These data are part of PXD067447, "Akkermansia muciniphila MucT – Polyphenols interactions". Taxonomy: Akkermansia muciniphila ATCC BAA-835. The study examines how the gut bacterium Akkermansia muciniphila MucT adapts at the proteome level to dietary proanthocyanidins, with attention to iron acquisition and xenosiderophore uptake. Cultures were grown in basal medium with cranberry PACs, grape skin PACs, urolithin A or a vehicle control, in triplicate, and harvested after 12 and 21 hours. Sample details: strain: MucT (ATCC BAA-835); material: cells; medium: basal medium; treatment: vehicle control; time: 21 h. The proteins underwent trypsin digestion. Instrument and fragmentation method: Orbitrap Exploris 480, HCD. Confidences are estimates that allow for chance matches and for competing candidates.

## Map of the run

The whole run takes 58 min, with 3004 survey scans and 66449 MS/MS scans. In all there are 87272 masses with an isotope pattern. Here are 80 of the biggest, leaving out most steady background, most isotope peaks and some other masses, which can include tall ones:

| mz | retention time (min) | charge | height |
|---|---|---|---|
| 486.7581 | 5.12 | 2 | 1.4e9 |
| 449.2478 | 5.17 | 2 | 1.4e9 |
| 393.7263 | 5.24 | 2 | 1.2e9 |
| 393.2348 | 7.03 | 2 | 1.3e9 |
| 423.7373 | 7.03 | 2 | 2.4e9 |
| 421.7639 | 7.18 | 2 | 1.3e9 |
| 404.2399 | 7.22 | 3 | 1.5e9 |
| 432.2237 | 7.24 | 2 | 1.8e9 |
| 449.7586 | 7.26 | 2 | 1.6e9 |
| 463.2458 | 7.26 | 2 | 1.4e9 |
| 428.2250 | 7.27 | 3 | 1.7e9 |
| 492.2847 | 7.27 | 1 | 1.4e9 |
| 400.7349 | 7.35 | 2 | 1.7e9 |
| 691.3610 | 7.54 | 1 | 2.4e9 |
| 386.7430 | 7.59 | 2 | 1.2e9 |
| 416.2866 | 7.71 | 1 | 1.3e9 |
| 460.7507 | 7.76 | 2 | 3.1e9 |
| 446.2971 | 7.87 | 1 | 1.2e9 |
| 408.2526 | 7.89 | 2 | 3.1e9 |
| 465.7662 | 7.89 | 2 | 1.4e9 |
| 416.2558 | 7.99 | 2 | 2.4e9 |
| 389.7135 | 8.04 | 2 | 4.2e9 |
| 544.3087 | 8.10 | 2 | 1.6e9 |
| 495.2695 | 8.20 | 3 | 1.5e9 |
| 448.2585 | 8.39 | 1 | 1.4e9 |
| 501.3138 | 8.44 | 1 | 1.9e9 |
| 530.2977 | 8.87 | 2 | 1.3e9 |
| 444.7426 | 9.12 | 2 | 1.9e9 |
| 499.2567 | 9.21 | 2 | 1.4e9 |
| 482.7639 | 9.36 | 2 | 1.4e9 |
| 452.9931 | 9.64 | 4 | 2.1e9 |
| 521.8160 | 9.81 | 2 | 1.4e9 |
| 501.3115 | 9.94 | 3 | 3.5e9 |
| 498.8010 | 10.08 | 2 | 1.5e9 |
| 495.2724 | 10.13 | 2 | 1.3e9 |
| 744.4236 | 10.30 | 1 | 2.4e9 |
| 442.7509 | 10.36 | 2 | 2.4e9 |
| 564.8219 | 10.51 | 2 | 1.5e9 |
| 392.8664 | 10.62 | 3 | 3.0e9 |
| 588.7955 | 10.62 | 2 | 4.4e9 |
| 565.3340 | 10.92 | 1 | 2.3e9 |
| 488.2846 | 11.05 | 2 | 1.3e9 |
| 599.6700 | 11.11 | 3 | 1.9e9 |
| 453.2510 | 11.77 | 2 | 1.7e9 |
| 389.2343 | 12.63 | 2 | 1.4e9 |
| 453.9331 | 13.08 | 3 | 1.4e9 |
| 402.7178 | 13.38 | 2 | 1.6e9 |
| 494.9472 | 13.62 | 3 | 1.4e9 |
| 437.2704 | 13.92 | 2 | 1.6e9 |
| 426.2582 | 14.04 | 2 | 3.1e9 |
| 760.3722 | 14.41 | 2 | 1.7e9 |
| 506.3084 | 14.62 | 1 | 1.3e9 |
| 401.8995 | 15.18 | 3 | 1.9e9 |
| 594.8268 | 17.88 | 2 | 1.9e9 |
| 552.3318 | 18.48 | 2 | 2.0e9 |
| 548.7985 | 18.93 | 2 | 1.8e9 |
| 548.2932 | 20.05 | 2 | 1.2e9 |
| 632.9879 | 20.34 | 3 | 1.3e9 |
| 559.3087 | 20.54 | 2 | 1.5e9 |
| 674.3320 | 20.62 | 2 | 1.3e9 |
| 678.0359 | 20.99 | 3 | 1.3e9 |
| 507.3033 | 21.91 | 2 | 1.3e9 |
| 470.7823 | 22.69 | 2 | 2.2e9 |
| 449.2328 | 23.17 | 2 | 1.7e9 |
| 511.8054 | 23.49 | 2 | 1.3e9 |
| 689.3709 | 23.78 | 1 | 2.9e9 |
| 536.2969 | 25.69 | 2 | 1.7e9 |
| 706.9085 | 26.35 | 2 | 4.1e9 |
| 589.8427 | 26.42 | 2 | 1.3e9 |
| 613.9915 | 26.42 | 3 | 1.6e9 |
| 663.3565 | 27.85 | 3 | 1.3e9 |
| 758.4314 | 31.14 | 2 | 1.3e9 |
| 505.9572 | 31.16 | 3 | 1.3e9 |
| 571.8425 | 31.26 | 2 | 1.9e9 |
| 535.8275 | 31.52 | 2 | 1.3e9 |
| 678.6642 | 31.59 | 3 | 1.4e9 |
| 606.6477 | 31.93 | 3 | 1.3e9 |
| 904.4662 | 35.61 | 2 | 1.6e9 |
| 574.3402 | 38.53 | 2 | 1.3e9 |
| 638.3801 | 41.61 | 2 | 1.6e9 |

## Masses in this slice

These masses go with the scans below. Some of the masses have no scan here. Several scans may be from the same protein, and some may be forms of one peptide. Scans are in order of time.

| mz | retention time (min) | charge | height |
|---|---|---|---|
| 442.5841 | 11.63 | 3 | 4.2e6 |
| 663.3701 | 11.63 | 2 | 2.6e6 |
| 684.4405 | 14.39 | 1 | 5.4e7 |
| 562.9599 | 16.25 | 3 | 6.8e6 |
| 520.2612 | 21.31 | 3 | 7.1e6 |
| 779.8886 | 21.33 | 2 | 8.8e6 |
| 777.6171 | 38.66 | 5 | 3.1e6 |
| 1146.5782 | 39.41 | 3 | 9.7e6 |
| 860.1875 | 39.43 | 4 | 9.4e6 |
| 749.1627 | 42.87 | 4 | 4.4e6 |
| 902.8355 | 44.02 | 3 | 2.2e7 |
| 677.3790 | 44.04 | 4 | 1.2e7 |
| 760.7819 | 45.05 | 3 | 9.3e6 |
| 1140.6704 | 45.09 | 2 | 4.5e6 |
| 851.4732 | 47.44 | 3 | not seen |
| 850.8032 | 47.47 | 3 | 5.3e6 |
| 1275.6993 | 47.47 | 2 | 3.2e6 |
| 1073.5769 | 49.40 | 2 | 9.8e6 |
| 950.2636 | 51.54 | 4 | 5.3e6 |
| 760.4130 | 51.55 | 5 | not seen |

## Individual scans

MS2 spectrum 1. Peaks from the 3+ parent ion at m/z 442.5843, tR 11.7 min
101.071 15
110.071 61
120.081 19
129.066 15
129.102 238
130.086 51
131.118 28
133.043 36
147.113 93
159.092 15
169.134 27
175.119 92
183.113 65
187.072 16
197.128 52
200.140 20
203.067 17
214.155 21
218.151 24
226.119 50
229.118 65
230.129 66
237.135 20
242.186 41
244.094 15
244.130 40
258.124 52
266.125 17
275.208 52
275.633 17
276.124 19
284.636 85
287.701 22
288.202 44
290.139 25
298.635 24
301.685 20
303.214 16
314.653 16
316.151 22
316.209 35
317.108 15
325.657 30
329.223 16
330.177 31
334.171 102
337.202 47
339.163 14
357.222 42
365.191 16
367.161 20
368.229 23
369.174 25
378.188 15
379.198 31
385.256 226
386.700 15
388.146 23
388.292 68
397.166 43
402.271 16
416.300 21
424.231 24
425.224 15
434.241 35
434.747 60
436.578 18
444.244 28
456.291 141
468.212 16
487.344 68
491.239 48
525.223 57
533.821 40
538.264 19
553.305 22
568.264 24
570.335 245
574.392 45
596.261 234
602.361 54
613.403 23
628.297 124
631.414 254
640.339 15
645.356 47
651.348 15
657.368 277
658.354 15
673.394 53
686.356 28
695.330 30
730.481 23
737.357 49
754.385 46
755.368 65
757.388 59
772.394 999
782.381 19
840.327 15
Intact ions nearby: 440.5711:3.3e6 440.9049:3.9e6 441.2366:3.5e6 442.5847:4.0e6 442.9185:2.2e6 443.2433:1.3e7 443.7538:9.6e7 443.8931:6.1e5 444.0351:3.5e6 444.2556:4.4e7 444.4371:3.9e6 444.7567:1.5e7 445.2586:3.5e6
Possible sequences:
- GCVHQAVGSVLKK | 0.99
Peak identities: immonium Q 101.071; immonium H 110.071; y1-H2O 129.102; y1-NH3 130.086; a2 133.043; y1 147.113; internal-VGS-H2O 226.119; internal-VGS 244.130; y2 275.208; y5²⁺ 287.701; b6²⁺ 298.635; y6²⁺ 316.209; b7-H2O²⁺ 339.163; internal-VHQ 365.191; y3 388.292; b4 397.166; prec-H2O³⁺ 436.578; y9-H2O²⁺ 456.291; b5 525.223; y10²⁺ 533.821; a6 568.264; y5 574.392; b6 596.261; y6-H2O 613.403; y6 631.414; b7 695.330; y7 730.481

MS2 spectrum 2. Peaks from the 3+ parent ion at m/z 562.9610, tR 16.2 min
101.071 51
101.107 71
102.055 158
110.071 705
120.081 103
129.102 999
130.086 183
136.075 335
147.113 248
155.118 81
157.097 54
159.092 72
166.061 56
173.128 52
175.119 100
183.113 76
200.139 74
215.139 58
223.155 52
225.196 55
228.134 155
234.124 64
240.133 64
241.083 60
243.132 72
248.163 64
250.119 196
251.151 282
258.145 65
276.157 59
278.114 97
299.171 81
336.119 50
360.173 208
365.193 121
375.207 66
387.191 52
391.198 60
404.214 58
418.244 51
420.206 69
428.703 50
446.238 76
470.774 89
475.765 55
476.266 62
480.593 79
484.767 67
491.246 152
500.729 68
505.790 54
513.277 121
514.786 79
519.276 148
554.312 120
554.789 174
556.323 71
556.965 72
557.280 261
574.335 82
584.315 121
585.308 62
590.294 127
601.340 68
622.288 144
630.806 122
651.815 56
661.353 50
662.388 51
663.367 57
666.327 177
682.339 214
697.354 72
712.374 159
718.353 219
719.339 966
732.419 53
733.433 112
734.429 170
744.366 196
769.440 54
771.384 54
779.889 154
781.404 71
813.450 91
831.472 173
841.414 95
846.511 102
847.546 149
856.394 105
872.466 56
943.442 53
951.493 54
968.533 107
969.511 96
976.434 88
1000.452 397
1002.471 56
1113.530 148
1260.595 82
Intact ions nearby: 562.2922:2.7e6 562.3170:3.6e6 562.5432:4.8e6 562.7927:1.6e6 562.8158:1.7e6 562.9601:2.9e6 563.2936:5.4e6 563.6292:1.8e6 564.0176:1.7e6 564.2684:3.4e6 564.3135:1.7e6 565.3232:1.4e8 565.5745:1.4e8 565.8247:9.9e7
Possible sequences:
- KAGVAFIGSHPMAGSEK | 0.99
Peak identities: a1 101.107; immonium E 102.055; immonium H 110.071; b3-H2O²⁺ 120.081; y1-H2O 129.102; y1-NH3 130.086; y1 147.113; internal-GV 157.097; b2-NH3 183.113; b2 200.139; internal-AGV 228.134; b3-NH3 240.133; y2-H2O 258.145; y2 276.157; internal-AGVA 299.171; y7²⁺ 360.173; y4 420.206; y8²⁺ 428.703; b10-H2O²⁺ 475.765; b10-H2O²⁺+i 476.266; b10²⁺ 484.767; y5 491.246; y10²⁺ 500.729; b6-H2O 556.323; y11²⁺ 557.280; b6 574.335; b12-NH3²⁺ 590.294; y6 622.288; y12²⁺ 630.806; y13²⁺ 666.327; b15-H2O²⁺ 697.354; y7 719.339; y15²⁺ 744.366; y16-NH3²⁺ 771.384; y16²⁺ 779.889; b9 831.472; y8 856.394; y9 943.442; b10-NH3 951.493; b10 968.533; y10 1000.452; y11 1113.530; y12 1260.595
Further peaks fit a co-eluting peptide: LHNPDYGKKPSEVVYGDVTK (4+, m/z 562.29): y2 248.163; b2 251.151; b3 365.193; y5 519.276; y6 682.339; y7 781.404

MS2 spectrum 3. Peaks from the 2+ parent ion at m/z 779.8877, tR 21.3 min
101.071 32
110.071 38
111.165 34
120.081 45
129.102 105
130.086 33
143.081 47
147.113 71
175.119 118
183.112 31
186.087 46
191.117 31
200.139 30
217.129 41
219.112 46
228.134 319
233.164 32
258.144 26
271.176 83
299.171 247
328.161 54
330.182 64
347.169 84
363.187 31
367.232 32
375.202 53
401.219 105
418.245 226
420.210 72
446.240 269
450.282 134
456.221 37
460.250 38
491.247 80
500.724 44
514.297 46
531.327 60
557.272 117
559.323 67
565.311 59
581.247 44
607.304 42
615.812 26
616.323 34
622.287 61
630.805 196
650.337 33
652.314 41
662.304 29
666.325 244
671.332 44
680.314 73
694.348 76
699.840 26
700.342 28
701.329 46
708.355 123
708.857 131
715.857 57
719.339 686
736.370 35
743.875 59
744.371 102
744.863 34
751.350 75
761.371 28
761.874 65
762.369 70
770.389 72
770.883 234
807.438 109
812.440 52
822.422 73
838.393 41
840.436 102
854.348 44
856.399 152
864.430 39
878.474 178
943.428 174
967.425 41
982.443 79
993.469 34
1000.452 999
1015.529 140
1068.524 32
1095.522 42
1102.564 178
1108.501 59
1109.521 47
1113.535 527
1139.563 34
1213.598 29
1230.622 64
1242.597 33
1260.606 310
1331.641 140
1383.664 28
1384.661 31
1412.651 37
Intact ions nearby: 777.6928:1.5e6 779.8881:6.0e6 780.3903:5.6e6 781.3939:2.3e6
Relative to scan 2, this peptide measures about 128.10 Da lighter. Recurring here: scan 2's y10, y10²⁺, y11, y11²⁺, y12, y12²⁺, y13²⁺ and y15²⁺. Shifted by that mass: scan 2's b6 to 446.240 (b5 here), b10 to 840.436 (b9 here).
Possible sequences:
- AGVAFIGSHPMAGSEK | 0.99
Peak identities: a2 101.071; immonium H 110.071; immonium F 120.081; y1-H2O 129.102; y1-NH3 130.086; y1 147.113; internal-AF-CO 191.117; a3 200.139; internal-AF 219.112; b3 228.134; y2-H2O 258.144; a4 271.176; b4 299.171; y3 363.187; internal-GVAF 375.202; a5 418.245; y4 420.210; b5 446.240; y5 491.247; y10²⁺ 500.724; a6 531.327; y11²⁺ 557.272; b6 559.323; y6 622.287; y12²⁺ 630.805; y13²⁺ 666.325; y7-H2O 701.329; y14²⁺ 715.857; y7 719.339; y15²⁺ 744.371; prec-H2O²⁺ 770.883; a9 812.440; b9-H2O 822.422; y8-H2O 838.393; b9 840.436; y8 856.399; y9 943.428; y10-H2O 982.443; y10 1000.452; b11 1068.524; y11-H2O 1095.522; y11 1113.535; b12 1139.563; y12-H2O 1242.597; y12 1260.606; y13 1331.641; a15 1384.661; b15 1412.651

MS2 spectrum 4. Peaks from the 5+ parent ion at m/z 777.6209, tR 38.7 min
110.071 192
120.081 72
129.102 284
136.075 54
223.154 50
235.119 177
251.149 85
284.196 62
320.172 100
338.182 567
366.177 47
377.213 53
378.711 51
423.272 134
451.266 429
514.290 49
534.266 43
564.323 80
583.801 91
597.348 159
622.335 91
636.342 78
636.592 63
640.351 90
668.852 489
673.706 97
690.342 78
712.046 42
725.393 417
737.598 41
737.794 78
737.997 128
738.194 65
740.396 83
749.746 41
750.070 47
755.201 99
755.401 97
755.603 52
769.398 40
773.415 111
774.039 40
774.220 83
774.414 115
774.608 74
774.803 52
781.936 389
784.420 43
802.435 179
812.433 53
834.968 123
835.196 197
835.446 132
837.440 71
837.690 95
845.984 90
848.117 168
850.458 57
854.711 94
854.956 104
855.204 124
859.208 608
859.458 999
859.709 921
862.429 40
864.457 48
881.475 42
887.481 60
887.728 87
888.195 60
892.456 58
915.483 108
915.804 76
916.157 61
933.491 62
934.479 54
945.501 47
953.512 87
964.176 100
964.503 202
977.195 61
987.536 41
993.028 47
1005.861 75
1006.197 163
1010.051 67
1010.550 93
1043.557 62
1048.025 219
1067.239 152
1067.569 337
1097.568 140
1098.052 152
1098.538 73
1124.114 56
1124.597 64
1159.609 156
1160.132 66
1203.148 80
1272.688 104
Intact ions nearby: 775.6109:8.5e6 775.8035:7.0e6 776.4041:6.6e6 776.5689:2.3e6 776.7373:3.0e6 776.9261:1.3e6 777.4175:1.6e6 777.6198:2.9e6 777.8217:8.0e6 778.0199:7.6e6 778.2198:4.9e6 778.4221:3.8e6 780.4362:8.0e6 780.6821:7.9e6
Possible sequences:
- ISHIPHALSALCVHSALDGGDVKLLGLVSAGGFRDTTR | 0.99
Peak identities: immonium H 110.071; immonium F 120.081; internal-HI-CO 223.154; internal-PH 235.119; internal-HI 251.149; internal-LLG 284.196; b3-H2O 320.172; b3 338.182; y3 377.213; b7²⁺ 378.711; a4 423.272; b4 451.266; b10²⁺ 514.290; y10²⁺ 534.266; y16³⁺ 564.323; y11²⁺ 583.801; y17³⁺ 597.348; b12²⁺ 622.335; y12²⁺ 640.351; y13²⁺ 668.852; y20³⁺ 673.706; y21³⁺ 712.046; y14²⁺ 725.393; y36⁵⁺ 737.598; y36⁵⁺+i 737.794; y36⁵⁺+2i 737.997; y36⁵⁺+3i 738.194; b14²⁺ 740.396; y22³⁺ 749.746; y23³⁺ 773.415; prec-NH3⁵⁺ 774.220; prec-NH3⁵⁺+i 774.414; y15²⁺ 781.936; y24³⁺ 802.435; b24³⁺ 812.433; y16²⁺ 845.984; y25³⁺ 848.117; y27³⁺ 915.483; b18²⁺ 933.491; y30³⁺ 1005.861; y30³⁺+i 1006.197; y20²⁺ 1010.051; y20²⁺+i 1010.550; y31³⁺ 1043.557; b21²⁺ 1048.025; y32³⁺ 1067.239; y21²⁺ 1067.569; b22²⁺ 1097.568; y22²⁺ 1124.114; y24²⁺ 1203.148

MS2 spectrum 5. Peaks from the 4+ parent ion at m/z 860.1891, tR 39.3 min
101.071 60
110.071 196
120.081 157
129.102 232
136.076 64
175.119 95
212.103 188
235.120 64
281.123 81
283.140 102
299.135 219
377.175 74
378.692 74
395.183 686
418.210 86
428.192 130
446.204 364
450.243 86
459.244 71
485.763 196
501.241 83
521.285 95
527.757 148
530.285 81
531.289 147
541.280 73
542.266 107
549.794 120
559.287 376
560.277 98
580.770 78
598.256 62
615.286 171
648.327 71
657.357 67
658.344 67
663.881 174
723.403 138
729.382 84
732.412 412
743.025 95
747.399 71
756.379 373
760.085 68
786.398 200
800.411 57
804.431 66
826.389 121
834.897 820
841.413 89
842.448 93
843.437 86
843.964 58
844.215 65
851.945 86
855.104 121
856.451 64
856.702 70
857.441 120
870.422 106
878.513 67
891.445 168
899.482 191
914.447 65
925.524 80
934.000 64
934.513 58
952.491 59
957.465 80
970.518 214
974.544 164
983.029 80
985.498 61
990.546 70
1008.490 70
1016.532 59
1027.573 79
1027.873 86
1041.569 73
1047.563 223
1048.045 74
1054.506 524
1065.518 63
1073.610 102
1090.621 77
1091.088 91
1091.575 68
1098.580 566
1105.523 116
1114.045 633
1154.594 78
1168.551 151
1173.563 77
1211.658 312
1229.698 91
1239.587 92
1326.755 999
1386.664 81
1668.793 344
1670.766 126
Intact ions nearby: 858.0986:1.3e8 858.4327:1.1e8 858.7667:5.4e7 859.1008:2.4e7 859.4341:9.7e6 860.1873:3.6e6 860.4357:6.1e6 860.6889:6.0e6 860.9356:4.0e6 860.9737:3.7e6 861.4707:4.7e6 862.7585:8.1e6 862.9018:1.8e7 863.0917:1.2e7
Possible sequences:
- GAISKAEELAAGLPNSFIPGQFANPSNPEAHFR | 0.99
Peak identities: a2 101.071; immonium H 110.071; immonium F 120.081; y1 175.119; internal-PN 212.103; internal-PNS-H2O 281.123; internal-PGQ 283.140; internal-PNS 299.135; y6²⁺ 378.692; internal-PNSF 446.204; b9²⁺ 450.243; y3 459.244; b10²⁺ 485.763; b11²⁺ 521.285; y9²⁺ 527.757; y4 530.285; b12-NH3²⁺ 541.280; b12²⁺ 549.794; internal-PNSFI 559.287; internal-PGQFAN 615.286; b7 657.357; y20³⁺ 743.025; y6 756.379; b8 786.398; y15-NH3²⁺ 826.389; y15²⁺ 834.897; y7 870.422; y16²⁺ 891.445; b9 899.482; b19²⁺ 934.000; y8 957.465; b10 970.518; y18²⁺ 1008.490; b11 1041.569; y9 1054.506; y19²⁺ 1065.518; b22-H2O²⁺ 1091.088; b22-NH3²⁺ 1091.575; b12 1098.580; y20-NH3²⁺ 1105.523; y20²⁺ 1114.045; y10 1168.551; b13 1211.658; y11 1239.587; y12 1386.664; y15 1668.793
Further peaks fit a co-eluting peptide: AWHPGVVGIVASQLMR (2+, m/z 860.97): b3 395.183; b6 648.327; b7 747.399; y9 974.544; y10 1073.610; y12 1229.698; y13 1326.755

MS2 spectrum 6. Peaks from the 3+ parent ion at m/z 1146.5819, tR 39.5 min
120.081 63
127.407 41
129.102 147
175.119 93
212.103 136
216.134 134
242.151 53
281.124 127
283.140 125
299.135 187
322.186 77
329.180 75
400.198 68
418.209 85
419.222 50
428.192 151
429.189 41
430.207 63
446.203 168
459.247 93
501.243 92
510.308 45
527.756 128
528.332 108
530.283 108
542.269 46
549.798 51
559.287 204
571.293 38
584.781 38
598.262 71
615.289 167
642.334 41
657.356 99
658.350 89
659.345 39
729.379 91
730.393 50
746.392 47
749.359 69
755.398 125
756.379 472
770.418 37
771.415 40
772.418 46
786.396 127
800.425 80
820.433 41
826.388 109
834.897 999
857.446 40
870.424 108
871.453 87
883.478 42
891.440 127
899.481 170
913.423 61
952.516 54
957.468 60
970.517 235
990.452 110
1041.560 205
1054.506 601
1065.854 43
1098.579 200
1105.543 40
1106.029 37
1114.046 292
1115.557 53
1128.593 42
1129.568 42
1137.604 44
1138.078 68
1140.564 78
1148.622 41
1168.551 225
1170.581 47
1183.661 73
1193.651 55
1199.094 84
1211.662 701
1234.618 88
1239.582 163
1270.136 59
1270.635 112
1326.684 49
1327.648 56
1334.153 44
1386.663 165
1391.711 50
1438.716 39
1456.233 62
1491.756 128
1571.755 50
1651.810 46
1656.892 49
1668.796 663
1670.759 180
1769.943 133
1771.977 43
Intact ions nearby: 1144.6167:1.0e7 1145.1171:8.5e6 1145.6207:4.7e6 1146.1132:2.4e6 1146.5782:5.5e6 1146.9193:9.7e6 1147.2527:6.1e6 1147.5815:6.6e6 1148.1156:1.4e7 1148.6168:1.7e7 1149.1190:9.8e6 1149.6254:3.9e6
The same neutral mass as scan 5, in a different charge state and at about the same time. Recurring here: that scan's y9²⁺, y10, y11, y12, y15, y15²⁺, y16²⁺ and y20²⁺.
Possible sequences:
- GAISKAEELAAGLPNSFIPGQFANPSNPEAHFR | 0.99
Peak identities: immonium F 120.081; y1 175.119; internal-PN 212.103; internal-SK 216.134; b3 242.151; internal-PNS-H2O 281.124; internal-PGQ 283.140; internal-PNS 299.135; y2 322.186; b4 329.180; internal-PGQF 430.207; internal-PNSF 446.203; y3 459.247; internal-PGQFA 501.243; b6-H2O 510.308; y9²⁺ 527.756; y4 530.283; b12²⁺ 549.798; internal-PNSFI 559.287; y10²⁺ 584.781; internal-PGQFAN 615.289; b7 657.356; b16-H2O²⁺ 746.392; y13-NH3²⁺ 749.359; b16²⁺ 755.398; y6 756.379; b8 786.396; b17-NH3²⁺ 820.433; y15-NH3²⁺ 826.388; y15²⁺ 834.897; y7 870.424; y16²⁺ 891.440; b9 899.481; b10-H2O 952.516; y8 957.468; b10 970.517; b11 1041.560; y9 1054.506; b12 1098.579; y20²⁺ 1114.046; prec-H2O³⁺ 1140.564; y10 1168.551; y21²⁺ 1170.581; a13 1183.661; b13-H2O 1193.651; y22²⁺ 1199.094; b13 1211.662; y23²⁺ 1234.618; y11 1239.582; y24²⁺ 1270.136; y24²⁺+i 1270.635; y25²⁺ 1326.684; y12 1386.663; y14 1571.755; y15 1668.796; b18 1769.943

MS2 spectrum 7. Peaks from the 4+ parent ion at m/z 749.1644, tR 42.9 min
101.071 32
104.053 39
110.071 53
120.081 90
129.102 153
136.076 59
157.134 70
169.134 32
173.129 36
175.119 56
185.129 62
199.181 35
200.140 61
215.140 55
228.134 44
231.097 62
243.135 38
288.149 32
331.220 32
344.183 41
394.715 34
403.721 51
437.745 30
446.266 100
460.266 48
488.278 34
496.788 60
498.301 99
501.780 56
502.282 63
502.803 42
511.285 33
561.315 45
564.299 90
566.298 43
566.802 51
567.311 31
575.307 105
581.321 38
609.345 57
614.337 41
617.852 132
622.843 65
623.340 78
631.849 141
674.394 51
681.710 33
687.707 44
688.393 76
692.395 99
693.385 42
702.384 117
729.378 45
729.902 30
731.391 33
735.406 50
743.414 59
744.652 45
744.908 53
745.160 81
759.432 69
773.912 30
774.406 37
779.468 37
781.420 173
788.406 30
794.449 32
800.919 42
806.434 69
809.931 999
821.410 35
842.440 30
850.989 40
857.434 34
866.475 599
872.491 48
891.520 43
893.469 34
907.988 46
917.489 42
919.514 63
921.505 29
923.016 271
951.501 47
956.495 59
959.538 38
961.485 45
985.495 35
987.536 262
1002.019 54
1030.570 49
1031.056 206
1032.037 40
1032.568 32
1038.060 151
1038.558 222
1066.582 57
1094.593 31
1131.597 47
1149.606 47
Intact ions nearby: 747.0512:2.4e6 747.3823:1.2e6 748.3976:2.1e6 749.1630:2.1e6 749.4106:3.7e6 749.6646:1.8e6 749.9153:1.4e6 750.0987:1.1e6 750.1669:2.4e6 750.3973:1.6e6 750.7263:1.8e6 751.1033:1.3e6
Possible sequences:
- MRIYKNITELIGGTPLLELTNYERR | 0.99
Peak identities: immonium M 104.053; immonium Y 136.076; y1 175.119; internal-NI-CO 200.140; internal-IT 215.140; internal-NI 228.134; internal-TE 231.097; internal-EL 243.135; b2 288.149; y2 331.220; internal-ITE 344.183; b6-H2O²⁺ 394.715; b6²⁺ 403.721; y3 460.266; b8-H2O²⁺ 501.780; b8-H2O²⁺+i 502.282; b4 564.299; b9-H2O²⁺ 566.298; b9-H2O²⁺+i 566.802; b9²⁺ 575.307; b10-H2O²⁺ 622.843; b10-NH3²⁺ 623.340; b10²⁺ 631.849; b18³⁺ 681.710; b11²⁺ 688.393; b5 692.395; y11-H2O²⁺ 693.385; y11²⁺ 702.384; prec-H2O⁴⁺ 744.652; prec-NH3⁴⁺ 744.908; prec-NH3⁴⁺+i 745.160; y13²⁺ 781.420; y14-H2O²⁺ 800.919; b6 806.434; y14²⁺ 809.931; y15²⁺ 866.475; a7 891.520; b7 919.514; y16²⁺ 923.016; y7 951.501; y17²⁺ 987.536; y18²⁺ 1038.060; y18²⁺+i 1038.558; y19²⁺ 1094.593; b9-H2O 1131.597; b9 1149.606

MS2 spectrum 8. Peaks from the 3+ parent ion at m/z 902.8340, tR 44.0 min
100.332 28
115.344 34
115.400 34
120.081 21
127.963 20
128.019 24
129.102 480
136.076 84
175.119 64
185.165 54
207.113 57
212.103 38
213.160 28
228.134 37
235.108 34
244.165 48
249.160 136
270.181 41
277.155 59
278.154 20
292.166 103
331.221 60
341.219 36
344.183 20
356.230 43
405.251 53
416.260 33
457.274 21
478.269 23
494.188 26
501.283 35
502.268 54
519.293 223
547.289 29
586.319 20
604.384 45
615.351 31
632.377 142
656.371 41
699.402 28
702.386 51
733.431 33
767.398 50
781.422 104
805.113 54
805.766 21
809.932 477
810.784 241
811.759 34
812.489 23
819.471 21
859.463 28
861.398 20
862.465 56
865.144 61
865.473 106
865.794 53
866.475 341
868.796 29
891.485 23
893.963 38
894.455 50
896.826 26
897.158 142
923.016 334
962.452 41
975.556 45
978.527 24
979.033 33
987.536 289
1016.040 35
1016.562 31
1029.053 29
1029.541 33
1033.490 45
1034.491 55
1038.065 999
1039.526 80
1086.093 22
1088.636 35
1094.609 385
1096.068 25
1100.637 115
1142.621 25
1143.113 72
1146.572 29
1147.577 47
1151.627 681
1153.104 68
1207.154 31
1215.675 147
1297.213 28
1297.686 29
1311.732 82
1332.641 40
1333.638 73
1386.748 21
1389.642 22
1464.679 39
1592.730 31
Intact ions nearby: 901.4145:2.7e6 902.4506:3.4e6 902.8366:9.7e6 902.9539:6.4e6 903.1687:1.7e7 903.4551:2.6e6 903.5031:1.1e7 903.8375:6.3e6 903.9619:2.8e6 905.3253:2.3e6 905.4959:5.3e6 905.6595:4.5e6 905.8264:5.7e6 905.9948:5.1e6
Compared with scan 7, the neutral mass is about 287.15 Da lighter. Shared peaks include that scan's y11²⁺, y13²⁺, y14²⁺, y15²⁺, y16²⁺, y17²⁺, y18²⁺ and y19²⁺. Moved by the same mass: scan 7's b4 to 277.155 (b2 here), b5 to 405.251 (b3 here), b6 to 519.293 (b4 here), b7 to 632.377 (b5 here), b9 to 862.465 (b7 here).
Possible sequences:
- IYKNITELIGGTPLLELTNYERR | 0.99
Peak identities: immonium Y 136.076; y1 175.119; internal-NI 228.134; a2 249.160; b2 277.155; internal-YK 292.166; y2 331.221; internal-ITE 344.183; internal-KNI 356.230; b3 405.251; internal-KNIT 457.274; b4-H2O 501.283; b4-NH3 502.268; b4 519.293; a5 604.384; b5-NH3 615.351; b5 632.377; y11²⁺ 702.386; b6 733.431; y13²⁺ 781.422; y14²⁺ 809.932; y21³⁺ 810.784; b7 862.465; y22³⁺ 865.144; y22³⁺+i 865.473; y15²⁺ 866.475; prec-H2O³⁺ 896.826; prec-NH3³⁺ 897.158; y16²⁺ 923.016; b8 975.556; y17-H2O²⁺ 978.527; y17-NH3²⁺ 979.033; y17²⁺ 987.536; y18-H2O²⁺ 1029.053; y18-NH3²⁺ 1029.541; y18²⁺ 1038.065; y19-NH3²⁺ 1086.093; b9 1088.636; y19²⁺ 1094.609; y20-H2O²⁺ 1142.621; y20-NH3²⁺ 1143.113; y20²⁺ 1151.627; y21-NH3²⁺ 1207.154; y21²⁺ 1215.675; y22²⁺ 1297.213; y11-NH3 1386.748
Further peaks fit a co-eluting peptide: LVGAMGELATMEEDLPK (2+, m/z 902.44): b2 213.160; y2 244.165; b3 270.181; b4 341.219; y8 962.452; y9 1033.490; y10 1146.572; y12 1332.641

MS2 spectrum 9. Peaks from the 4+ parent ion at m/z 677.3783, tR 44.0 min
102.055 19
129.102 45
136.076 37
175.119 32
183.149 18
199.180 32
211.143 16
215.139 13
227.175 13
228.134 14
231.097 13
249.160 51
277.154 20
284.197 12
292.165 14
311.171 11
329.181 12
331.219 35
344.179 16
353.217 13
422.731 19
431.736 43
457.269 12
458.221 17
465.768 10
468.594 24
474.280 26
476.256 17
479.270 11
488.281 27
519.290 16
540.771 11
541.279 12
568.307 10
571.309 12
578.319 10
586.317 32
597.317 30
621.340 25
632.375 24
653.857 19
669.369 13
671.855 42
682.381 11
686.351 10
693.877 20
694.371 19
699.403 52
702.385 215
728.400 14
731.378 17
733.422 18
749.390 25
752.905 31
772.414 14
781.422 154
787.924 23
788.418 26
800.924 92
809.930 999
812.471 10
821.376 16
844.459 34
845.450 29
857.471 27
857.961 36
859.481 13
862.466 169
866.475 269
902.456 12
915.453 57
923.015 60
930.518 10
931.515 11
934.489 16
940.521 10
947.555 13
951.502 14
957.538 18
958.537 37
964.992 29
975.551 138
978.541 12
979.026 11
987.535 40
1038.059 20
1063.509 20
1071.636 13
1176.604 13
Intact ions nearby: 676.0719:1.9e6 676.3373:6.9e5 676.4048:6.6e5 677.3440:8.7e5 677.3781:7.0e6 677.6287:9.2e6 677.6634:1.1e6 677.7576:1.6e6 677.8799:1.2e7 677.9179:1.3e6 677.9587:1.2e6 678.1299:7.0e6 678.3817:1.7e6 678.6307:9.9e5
The same neutral mass as scan 8, in a different charge state and at about the same time. Recurring here: that scan's y2, y11²⁺, y13²⁺, y14²⁺, y15²⁺, y16²⁺, y17²⁺ and y18²⁺.
Possible sequences:
- IYKNITELIGGTPLLELTNYERR | 0.99
Peak identities: immonium E 102.055; immonium Y 136.076; y1 175.119; internal-PL-CO 183.149; internal-LI-CO 199.180; internal-PL 211.143; internal-IT 215.139; internal-LI 227.175; internal-NI 228.134; internal-TE 231.097; a2 249.160; b2 277.154; internal-LIG 284.197; internal-YK 292.165; internal-NIT-H2O 311.171; internal-NIT 329.181; y2 331.219; internal-ITE 344.179; b7-H2O²⁺ 422.731; b7²⁺ 431.736; internal-NITE 458.221; y11³⁺ 468.594; y7²⁺ 476.256; b8-H2O²⁺ 479.270; b8²⁺ 488.281; b4 519.290; y8²⁺ 540.771; y9²⁺ 597.317; b5 632.375; y10²⁺ 653.857; y11-NH3²⁺ 693.877; y11²⁺ 702.385; b6 733.422; y12²⁺ 752.905; y13-H2O²⁺ 772.414; y13²⁺ 781.422; y14-H2O²⁺ 800.924; y14²⁺ 809.930; b7-H2O 844.459; b7-NH3 845.450; y15-H2O²⁺ 857.471; y15-NH3²⁺ 857.961; b7 862.466; y15²⁺ 866.475; y16²⁺ 923.015; a8 947.555; y7 951.502; b8-H2O 957.538; b8 975.551; y17-H2O²⁺ 978.541; y17-NH3²⁺ 979.026; y17²⁺ 987.535; y18²⁺ 1038.059; y8-NH3 1063.509; y9-NH3 1176.604

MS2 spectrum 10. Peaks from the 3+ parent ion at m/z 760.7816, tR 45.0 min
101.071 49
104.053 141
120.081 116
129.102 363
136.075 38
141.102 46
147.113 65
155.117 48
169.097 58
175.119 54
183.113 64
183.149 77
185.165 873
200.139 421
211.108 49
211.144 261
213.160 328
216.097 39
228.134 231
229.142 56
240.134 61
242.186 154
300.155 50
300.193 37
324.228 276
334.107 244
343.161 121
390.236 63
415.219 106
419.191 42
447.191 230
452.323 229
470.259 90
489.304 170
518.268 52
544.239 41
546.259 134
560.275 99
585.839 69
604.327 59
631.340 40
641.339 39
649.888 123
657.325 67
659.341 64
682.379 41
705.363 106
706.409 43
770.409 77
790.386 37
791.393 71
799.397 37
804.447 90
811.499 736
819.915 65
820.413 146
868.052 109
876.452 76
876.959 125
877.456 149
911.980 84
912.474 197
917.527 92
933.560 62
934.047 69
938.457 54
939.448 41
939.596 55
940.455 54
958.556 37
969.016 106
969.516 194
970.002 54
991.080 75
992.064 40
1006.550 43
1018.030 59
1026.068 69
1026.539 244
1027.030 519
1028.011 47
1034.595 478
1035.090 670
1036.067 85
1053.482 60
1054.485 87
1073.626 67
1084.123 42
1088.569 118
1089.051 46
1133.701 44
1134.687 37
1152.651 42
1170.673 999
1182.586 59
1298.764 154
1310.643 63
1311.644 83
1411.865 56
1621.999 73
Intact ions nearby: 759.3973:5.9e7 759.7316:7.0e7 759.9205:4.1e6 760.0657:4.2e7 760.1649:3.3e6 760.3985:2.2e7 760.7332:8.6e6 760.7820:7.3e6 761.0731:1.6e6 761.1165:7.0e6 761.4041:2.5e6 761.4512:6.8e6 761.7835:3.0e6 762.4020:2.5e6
Possible sequences:
- LVSDMLPLLKPGVLVTDVGSVK | 0.99
Peak identities: immonium M 104.053; y1-H2O 129.102; y1 147.113; internal-LP-CO 183.149; a2 185.165; internal-LP 211.144; b2 213.160; internal-LK 242.186; b3 300.193; internal-LPL 324.228; internal-SDM 334.107; y4 390.236; b4 415.219; internal-SDML 447.191; internal-PLLK 452.323; y5 489.304; a5 518.268; b5 546.259; y12²⁺ 585.839; y6 604.327; b6-H2O 641.339; y13²⁺ 649.888; b6 659.341; y8 804.447; y16²⁺ 811.499; y17²⁺ 868.052; y9 917.527; y18²⁺ 933.560; y19²⁺ 991.080; y20-NH3²⁺ 1026.068; y20²⁺ 1034.595; y20²⁺+i 1035.090; y11 1073.626; y21²⁺ 1084.123; y12-H2O 1152.651; y12 1170.673; y13 1298.764; y14 1411.865; y16 1621.999

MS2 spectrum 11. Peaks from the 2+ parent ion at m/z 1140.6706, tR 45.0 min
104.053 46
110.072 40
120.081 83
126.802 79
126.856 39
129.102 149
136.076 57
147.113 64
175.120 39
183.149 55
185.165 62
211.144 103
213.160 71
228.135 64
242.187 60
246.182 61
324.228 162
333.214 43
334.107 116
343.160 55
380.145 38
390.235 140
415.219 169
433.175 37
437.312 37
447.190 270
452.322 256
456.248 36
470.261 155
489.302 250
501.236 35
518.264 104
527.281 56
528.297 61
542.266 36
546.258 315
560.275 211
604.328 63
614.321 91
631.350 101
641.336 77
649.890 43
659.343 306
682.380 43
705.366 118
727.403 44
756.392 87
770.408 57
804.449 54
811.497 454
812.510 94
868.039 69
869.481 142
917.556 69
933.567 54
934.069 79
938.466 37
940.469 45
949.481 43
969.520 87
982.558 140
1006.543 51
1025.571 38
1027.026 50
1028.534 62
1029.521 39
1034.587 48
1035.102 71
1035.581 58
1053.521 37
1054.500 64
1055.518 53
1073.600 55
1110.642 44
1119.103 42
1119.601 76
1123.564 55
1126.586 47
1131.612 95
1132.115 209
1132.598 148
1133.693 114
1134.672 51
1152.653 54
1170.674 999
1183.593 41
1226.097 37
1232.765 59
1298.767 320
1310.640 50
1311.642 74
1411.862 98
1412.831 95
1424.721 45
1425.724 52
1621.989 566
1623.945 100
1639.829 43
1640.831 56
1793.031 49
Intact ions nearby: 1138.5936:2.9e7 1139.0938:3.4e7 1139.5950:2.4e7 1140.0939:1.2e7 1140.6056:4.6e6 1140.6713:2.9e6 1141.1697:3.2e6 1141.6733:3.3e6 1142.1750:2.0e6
Same neutral mass as scan 10, at another charge and at about the same time. Shared peaks include scan 10's y13, y13²⁺, y14, y16, y16²⁺, y17²⁺, y18²⁺ and y20²⁺.
Possible sequences:
- LVSDMLPLLKPGVLVTDVGSVK | 0.99
Peak identities: immonium M 104.053; y1-H2O 129.102; y1 147.113; internal-LP-CO 183.149; a2 185.165; internal-LP 211.144; b2 213.160; internal-LK 242.187; y2 246.182; internal-LPL 324.228; y3 333.214; internal-SDM 334.107; y4 390.235; b4 415.219; internal-VSDM 433.175; internal-LPLL 437.312; internal-SDML 447.190; internal-PLLK 452.322; y5 489.302; a5 518.264; b5 546.258; y6 604.328; a6 631.350; b6-H2O 641.336; y13²⁺ 649.890; b6 659.343; b7 756.392; y8 804.449; y16²⁺ 811.497; y17²⁺ 868.039; b8 869.481; y18²⁺ 933.567; y18²⁺+i 934.069; b9 982.558; y20-H2O²⁺ 1025.571; y20²⁺ 1034.587; y12-H2O 1152.653; y12 1170.674; y13 1298.767; y14 1411.862; y16 1621.989

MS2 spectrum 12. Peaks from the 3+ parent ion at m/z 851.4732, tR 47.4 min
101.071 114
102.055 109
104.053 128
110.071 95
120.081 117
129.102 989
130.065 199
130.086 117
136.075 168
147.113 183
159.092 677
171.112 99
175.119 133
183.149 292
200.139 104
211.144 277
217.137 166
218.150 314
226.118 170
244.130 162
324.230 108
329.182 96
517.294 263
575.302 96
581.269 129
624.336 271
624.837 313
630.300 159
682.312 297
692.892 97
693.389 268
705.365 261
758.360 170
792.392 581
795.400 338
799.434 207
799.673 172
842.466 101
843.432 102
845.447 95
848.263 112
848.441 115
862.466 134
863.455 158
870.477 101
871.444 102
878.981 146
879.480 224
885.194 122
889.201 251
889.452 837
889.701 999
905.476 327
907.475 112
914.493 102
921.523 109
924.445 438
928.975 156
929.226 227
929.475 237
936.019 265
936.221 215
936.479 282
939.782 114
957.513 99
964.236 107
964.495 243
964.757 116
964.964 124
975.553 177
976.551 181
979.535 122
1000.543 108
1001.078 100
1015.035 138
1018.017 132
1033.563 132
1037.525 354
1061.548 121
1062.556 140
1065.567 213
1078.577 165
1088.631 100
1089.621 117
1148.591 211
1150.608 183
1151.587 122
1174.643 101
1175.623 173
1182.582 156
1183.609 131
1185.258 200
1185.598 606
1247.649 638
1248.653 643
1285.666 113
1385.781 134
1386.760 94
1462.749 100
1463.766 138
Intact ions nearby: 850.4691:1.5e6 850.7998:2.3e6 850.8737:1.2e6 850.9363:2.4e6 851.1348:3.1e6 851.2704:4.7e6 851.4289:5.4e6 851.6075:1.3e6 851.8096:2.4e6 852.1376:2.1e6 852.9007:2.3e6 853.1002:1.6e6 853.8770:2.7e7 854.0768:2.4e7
Possible sequences:
- IYKNITELIGGTPLLELTNYER selected as M+2 | 0.99
Peak identities: immonium E 102.055; immonium Y 136.075; y1 175.119; y4 581.269; y10²⁺ 624.336; y10²⁺+i 624.837; y5 682.312; y6 795.400; b7-NH3 845.447; b7 862.466; y7 924.445; b8 975.553; b18-H2O²⁺ 976.551; y8 1037.525; b9 1088.631; y9 1150.608; y10 1247.649; y10+i 1248.653; y13 1462.749

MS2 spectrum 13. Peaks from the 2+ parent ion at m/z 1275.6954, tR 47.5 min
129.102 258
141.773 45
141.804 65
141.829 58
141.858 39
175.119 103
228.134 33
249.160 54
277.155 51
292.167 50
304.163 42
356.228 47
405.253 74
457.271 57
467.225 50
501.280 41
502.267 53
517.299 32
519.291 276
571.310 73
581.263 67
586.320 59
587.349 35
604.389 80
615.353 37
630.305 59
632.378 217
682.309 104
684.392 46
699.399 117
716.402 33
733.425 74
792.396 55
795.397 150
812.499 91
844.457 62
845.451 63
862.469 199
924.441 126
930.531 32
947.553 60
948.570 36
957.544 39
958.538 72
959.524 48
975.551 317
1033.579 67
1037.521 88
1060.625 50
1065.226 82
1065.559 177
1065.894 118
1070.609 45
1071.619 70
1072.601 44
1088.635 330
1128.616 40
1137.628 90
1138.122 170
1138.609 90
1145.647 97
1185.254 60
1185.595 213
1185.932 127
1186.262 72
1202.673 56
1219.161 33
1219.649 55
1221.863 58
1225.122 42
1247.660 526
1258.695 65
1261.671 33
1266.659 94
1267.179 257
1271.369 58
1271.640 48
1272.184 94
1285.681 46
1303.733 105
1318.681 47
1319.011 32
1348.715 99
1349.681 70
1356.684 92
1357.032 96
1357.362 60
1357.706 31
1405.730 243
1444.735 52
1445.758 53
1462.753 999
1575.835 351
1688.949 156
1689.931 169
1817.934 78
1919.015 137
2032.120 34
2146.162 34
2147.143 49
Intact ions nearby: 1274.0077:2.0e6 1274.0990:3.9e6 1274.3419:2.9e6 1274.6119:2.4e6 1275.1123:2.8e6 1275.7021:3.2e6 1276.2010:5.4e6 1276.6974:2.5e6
Relative to scan 8, the neutral mass is about 156.10 Da lighter. Recurring here: scan 8's b3, b4, b5, b6, b7, b8, b9 and y1. Shifted by that mass, divided by the ion's charge: that scan's y21²⁺ to 1137.628 (y20²⁺ here), y22²⁺ to 1219.161 (y21²⁺ here).
Possible sequences:
- IYKNITELIGGTPLLELTNYER | 0.99
Peak identities: y1 175.119; internal-NI 228.134; a2 249.160; b2 277.155; internal-YK 292.167; y2 304.163; internal-KNI 356.228; b3 405.253; y3 467.225; b4-H2O 501.280; b4-NH3 502.267; b4 519.291; y4 581.263; b5-NH3 615.353; b5 632.378; y5 682.309; b6-NH3 716.402; b6 733.425; y6 795.397; b7-H2O 844.457; b7-NH3 845.451; b7 862.469; y7 924.441; a8 947.553; b8-H2O 957.544; b8-NH3 958.538; b8 975.551; b19-H2O²⁺ 1033.579; y8 1037.521; b9-H2O 1070.609; b9-NH3 1071.619; b9 1088.635; b10-NH3 1128.616; y20²⁺ 1137.628; y20²⁺+i 1138.122; b10 1145.647; b11 1202.673; y21²⁺ 1219.161; y10 1247.660; prec-NH3²⁺ 1267.179; b12 1303.733; y11 1348.715; y12 1405.730; y13-H2O 1444.735; y13 1462.753; y14 1575.835; y15 1688.949; y16 1817.934; y17 1919.015; y18 2032.120; y19 2146.162

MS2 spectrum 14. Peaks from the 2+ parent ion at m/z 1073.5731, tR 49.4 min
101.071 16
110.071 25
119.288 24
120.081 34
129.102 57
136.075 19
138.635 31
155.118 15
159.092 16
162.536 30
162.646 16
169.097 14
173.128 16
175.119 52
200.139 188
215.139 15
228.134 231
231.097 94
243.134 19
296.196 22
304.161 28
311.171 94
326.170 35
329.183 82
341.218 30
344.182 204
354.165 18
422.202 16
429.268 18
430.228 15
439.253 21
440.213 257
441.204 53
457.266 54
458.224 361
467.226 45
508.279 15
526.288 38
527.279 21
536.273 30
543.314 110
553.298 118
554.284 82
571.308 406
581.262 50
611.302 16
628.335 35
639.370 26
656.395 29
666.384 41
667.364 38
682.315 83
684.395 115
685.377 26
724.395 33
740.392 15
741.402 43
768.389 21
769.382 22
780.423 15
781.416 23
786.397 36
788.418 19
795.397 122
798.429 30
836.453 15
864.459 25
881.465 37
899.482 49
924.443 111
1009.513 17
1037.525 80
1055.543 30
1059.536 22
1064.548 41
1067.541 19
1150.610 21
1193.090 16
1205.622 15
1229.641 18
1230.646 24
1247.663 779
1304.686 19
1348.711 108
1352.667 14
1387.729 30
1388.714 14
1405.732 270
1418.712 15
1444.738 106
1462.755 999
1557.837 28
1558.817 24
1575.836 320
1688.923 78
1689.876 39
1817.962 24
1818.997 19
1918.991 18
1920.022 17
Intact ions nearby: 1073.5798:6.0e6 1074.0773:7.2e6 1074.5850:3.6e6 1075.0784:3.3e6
Relative to scan 13, this peptide measures about 404.24 Da lighter. Shared peaks include scan 13's y8, y10, y11, y12, y13, y14, y15 and y16. Moved by the same mass: that scan's b5 to 228.134 (b2 here), b6 to 329.183 (b3 here), b7 to 458.224 (b4 here), b8 to 571.308 (b5 here), b9 to 684.395 (b6 here).
Possible sequences:
- NITELIGGTPLLELTNYER | 0.99
Peak identities: immonium Y 136.075; y1 175.119; a2 200.139; internal-IT 215.139; b2 228.134; internal-TE 231.097; internal-EL 243.134; y2 304.161; b3-H2O 311.171; internal-ITE-H2O 326.170; b3 329.183; internal-LIGG 341.218; internal-ITE 344.182; a4 430.228; b4-H2O 440.213; internal-ITEL 457.266; b4 458.224; y3 467.226; a5 543.314; b5-H2O 553.298; b5-NH3 554.284; b5 571.308; y4 581.262; a6 656.395; b6-H2O 666.384; b6-NH3 667.364; y5 682.315; b6 684.395; b8-H2O 780.423; b8-NH3 781.416; y14²⁺ 788.418; y6 795.397; b8 798.429; y15-NH3²⁺ 836.453; b9-H2O 881.465; b9 899.482; y7 924.443; y8 1037.525; y9 1150.610; y10-H2O 1229.641; y10-NH3 1230.646; y10 1247.663; y11 1348.711; y12-H2O 1387.729; y12-NH3 1388.714; y12 1405.732; y13-H2O 1444.738; y13 1462.755; y14-H2O 1557.837; y14-NH3 1558.817; y14 1575.836; y15 1688.923; y16 1817.962

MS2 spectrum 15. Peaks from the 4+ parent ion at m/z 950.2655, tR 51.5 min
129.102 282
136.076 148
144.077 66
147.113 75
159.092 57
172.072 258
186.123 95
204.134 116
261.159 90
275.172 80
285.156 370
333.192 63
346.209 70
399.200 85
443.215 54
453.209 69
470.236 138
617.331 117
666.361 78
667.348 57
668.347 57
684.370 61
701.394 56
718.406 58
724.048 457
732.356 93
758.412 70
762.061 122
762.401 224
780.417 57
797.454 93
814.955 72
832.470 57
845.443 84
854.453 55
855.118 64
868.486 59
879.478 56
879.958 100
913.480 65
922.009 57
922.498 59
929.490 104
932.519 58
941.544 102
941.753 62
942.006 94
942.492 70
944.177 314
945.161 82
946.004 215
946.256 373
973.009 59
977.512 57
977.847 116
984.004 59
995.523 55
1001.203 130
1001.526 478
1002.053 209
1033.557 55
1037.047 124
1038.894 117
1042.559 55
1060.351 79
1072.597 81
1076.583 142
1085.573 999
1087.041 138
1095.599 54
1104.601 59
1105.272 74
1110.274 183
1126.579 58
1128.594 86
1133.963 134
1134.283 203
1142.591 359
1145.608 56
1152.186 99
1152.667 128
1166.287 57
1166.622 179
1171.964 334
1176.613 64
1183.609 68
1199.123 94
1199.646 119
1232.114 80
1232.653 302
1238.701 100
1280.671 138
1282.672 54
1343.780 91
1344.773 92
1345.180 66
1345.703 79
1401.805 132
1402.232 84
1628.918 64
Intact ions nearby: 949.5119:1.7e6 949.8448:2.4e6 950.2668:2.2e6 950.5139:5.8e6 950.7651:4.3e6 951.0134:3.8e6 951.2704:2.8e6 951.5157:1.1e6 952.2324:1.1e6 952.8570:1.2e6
Possible sequences:
- NGLNATLLAKLEYLNPAGSVKDRIAQAMIDAAEAAGK | 0.50
- NGLNATILAKLEYLNPAGSVKDRIAQAMIDAAEAAGK | 0.50
These differ only by I and L, which have the same mass.
Peak identities (top candidate): y1-H2O 129.102; immonium Y 136.076; a2 144.077; y1 147.113; b2 172.072; y2-H2O 186.123; y2 204.134; y3 275.172; b3 285.156; y4 346.209; b4 399.200; b5-NH3 453.209; b5 470.236; y7 617.331; b7-H2O 666.361; b7-NH3 667.348; b7 684.370; b13²⁺ 701.394; y22³⁺ 724.048; y8 732.356; y15²⁺ 758.412; y23³⁺ 762.061; y23³⁺+i 762.401; b8-NH3 780.417; b8 797.454; b15²⁺ 814.955; y9 845.443; b9 868.486; y17²⁺ 879.958; y18²⁺ 929.490; prec-NH3⁴⁺ 946.004; prec-NH3⁴⁺+i 946.256; y19²⁺ 973.009; y28³⁺ 977.512; y28³⁺+i 977.847; y29³⁺ 1001.203; y20²⁺ 1001.526; y21²⁺ 1037.047; y30³⁺ 1038.894; y31³⁺ 1076.583; y22²⁺ 1085.573; y32³⁺ 1110.274; y33³⁺ 1133.963; y23²⁺ 1142.591; y34³⁺ 1171.964; y24²⁺ 1199.123; b12 1238.701; y25²⁺ 1280.671; y26²⁺ 1345.180; b15 1628.918

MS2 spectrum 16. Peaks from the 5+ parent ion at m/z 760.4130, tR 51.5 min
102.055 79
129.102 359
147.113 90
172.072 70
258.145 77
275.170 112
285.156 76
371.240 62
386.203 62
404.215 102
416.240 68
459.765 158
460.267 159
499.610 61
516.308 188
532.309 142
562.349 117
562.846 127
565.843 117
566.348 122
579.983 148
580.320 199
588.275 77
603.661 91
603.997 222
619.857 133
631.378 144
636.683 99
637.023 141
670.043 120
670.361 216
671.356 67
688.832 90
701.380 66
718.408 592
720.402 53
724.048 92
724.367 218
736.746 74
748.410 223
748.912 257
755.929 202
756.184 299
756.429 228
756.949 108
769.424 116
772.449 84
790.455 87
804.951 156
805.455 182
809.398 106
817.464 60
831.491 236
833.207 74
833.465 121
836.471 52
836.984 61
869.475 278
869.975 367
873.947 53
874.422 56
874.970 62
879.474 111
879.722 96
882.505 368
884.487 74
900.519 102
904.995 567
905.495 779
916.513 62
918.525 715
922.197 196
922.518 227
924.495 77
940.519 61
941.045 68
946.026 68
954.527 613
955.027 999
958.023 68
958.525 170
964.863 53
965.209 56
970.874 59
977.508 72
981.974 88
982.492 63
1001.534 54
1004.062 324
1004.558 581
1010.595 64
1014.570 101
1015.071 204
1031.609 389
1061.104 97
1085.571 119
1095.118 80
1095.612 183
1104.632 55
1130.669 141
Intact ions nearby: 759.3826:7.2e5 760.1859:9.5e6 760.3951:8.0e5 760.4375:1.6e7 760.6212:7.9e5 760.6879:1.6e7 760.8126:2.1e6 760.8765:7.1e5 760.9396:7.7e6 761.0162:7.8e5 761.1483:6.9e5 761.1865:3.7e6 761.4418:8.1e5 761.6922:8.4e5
Possible sequences:
- NGLNATLLAKLEYLNPAGSVKDRIAQAMIDAAEAAGK | 0.45
- NGLNATILAKLEYLNPAGSVKDRIAQAMIDAAEAAGK | 0.45
These differ only by I and L, which have the same mass.
Peak identities (top candidate): immonium E 102.055; y1-H2O 129.102; y1 147.113; b2 172.072; y3-NH3 258.145; y3 275.170; b3 285.156; b12²⁺ 619.857; y14-H2O²⁺ 671.356; b13²⁺ 701.380; y22³⁺ 724.048; y28³⁺ 977.508; y20²⁺ 1001.534; y22²⁺ 1085.571
Further peaks fit a co-eluting peptide: ITRPSDVLKLDQEIEAVVLSISVKEQK (4+, m/z 760.18): b3 371.240; y3 404.215; y4 532.309; y5 631.378; y6 718.408; b7 769.424; y7 831.491; b8 882.505; y8 918.525; b9 1010.595; y9 1031.609

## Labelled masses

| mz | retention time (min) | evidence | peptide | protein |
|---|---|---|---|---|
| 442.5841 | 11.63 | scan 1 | GCVHQAVGSVLKK | Prephenate dehydrogenase (B2UMX0) |
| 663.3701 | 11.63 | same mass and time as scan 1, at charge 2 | GCVHQAVGSVLKK | Prephenate dehydrogenase (B2UMX0) |
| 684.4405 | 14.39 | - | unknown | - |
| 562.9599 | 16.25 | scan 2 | KAGVAFIGSHPMAGSEK | Prephenate dehydrogenase (B2UMX0) |
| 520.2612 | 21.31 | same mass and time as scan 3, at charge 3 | AGVAFIGSHPMAGSEK | Prephenate dehydrogenase (B2UMX0) |
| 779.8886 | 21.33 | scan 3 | AGVAFIGSHPMAGSEK | Prephenate dehydrogenase (B2UMX0) |
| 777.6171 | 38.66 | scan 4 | ISHIPHALSALCVHSALDGGDVKLLGLVSAGGFRDTTR | Prephenate dehydrogenase (B2UMX0) |
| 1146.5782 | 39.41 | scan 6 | GAISKAEELAAGLPNSFIPGQFANPSNPEAHFR | Cysteine synthase (B2UP53) |
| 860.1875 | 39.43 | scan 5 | GAISKAEELAAGLPNSFIPGQFANPSNPEAHFR | Cysteine synthase (B2UP53) |
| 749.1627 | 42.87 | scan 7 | MRIYKNITELIGGTPLLELTNYERR | Cysteine synthase (B2UP53) |
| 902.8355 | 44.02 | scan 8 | IYKNITELIGGTPLLELTNYERR | Cysteine synthase (B2UP53) |
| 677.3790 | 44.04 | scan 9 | IYKNITELIGGTPLLELTNYERR | Cysteine synthase (B2UP53) |
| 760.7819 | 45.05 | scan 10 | LVSDMLPLLKPGVLVTDVGSVK | Prephenate dehydrogenase (B2UMX0) |
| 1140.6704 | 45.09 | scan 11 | LVSDMLPLLKPGVLVTDVGSVK | Prephenate dehydrogenase (B2UMX0) |
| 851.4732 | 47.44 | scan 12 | IYKNITELIGGTPLLELTNYER selected as M+2 | Cysteine synthase (B2UP53) |
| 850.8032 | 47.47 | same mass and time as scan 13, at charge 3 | IYKNITELIGGTPLLELTNYER | Cysteine synthase (B2UP53) |
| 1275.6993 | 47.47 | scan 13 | IYKNITELIGGTPLLELTNYER | Cysteine synthase (B2UP53) |
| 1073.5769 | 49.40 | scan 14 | NITELIGGTPLLELTNYER | Cysteine synthase (B2UP53) |
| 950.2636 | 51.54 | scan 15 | NGLNATLLAKLEYLNPAGSVKDRIAQAMIDAAEAAGK (I or L uncertain) | Cysteine synthase (B2UP53) |
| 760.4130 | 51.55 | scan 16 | NGLNATLLAKLEYLNPAGSVKDRIAQAMIDAAEAAGK (I or L uncertain) | Cysteine synthase (B2UP53) |

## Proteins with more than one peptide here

- Scans 1, 2, 3, 4, 10 and 11: 5 peptides of Prephenate dehydrogenase (Amuc_0337, B2UMX0). These scans cover residues 87-137 and 195-232 of its 295 residues.
- Scans 5, 6, 7, 8, 9, 12, 13, 14, 15 and 16: 6 peptides of Cysteine synthase (Amuc_2014, B2UP53). These scans cover residues 1-62 and 126-158 of its 309 residues.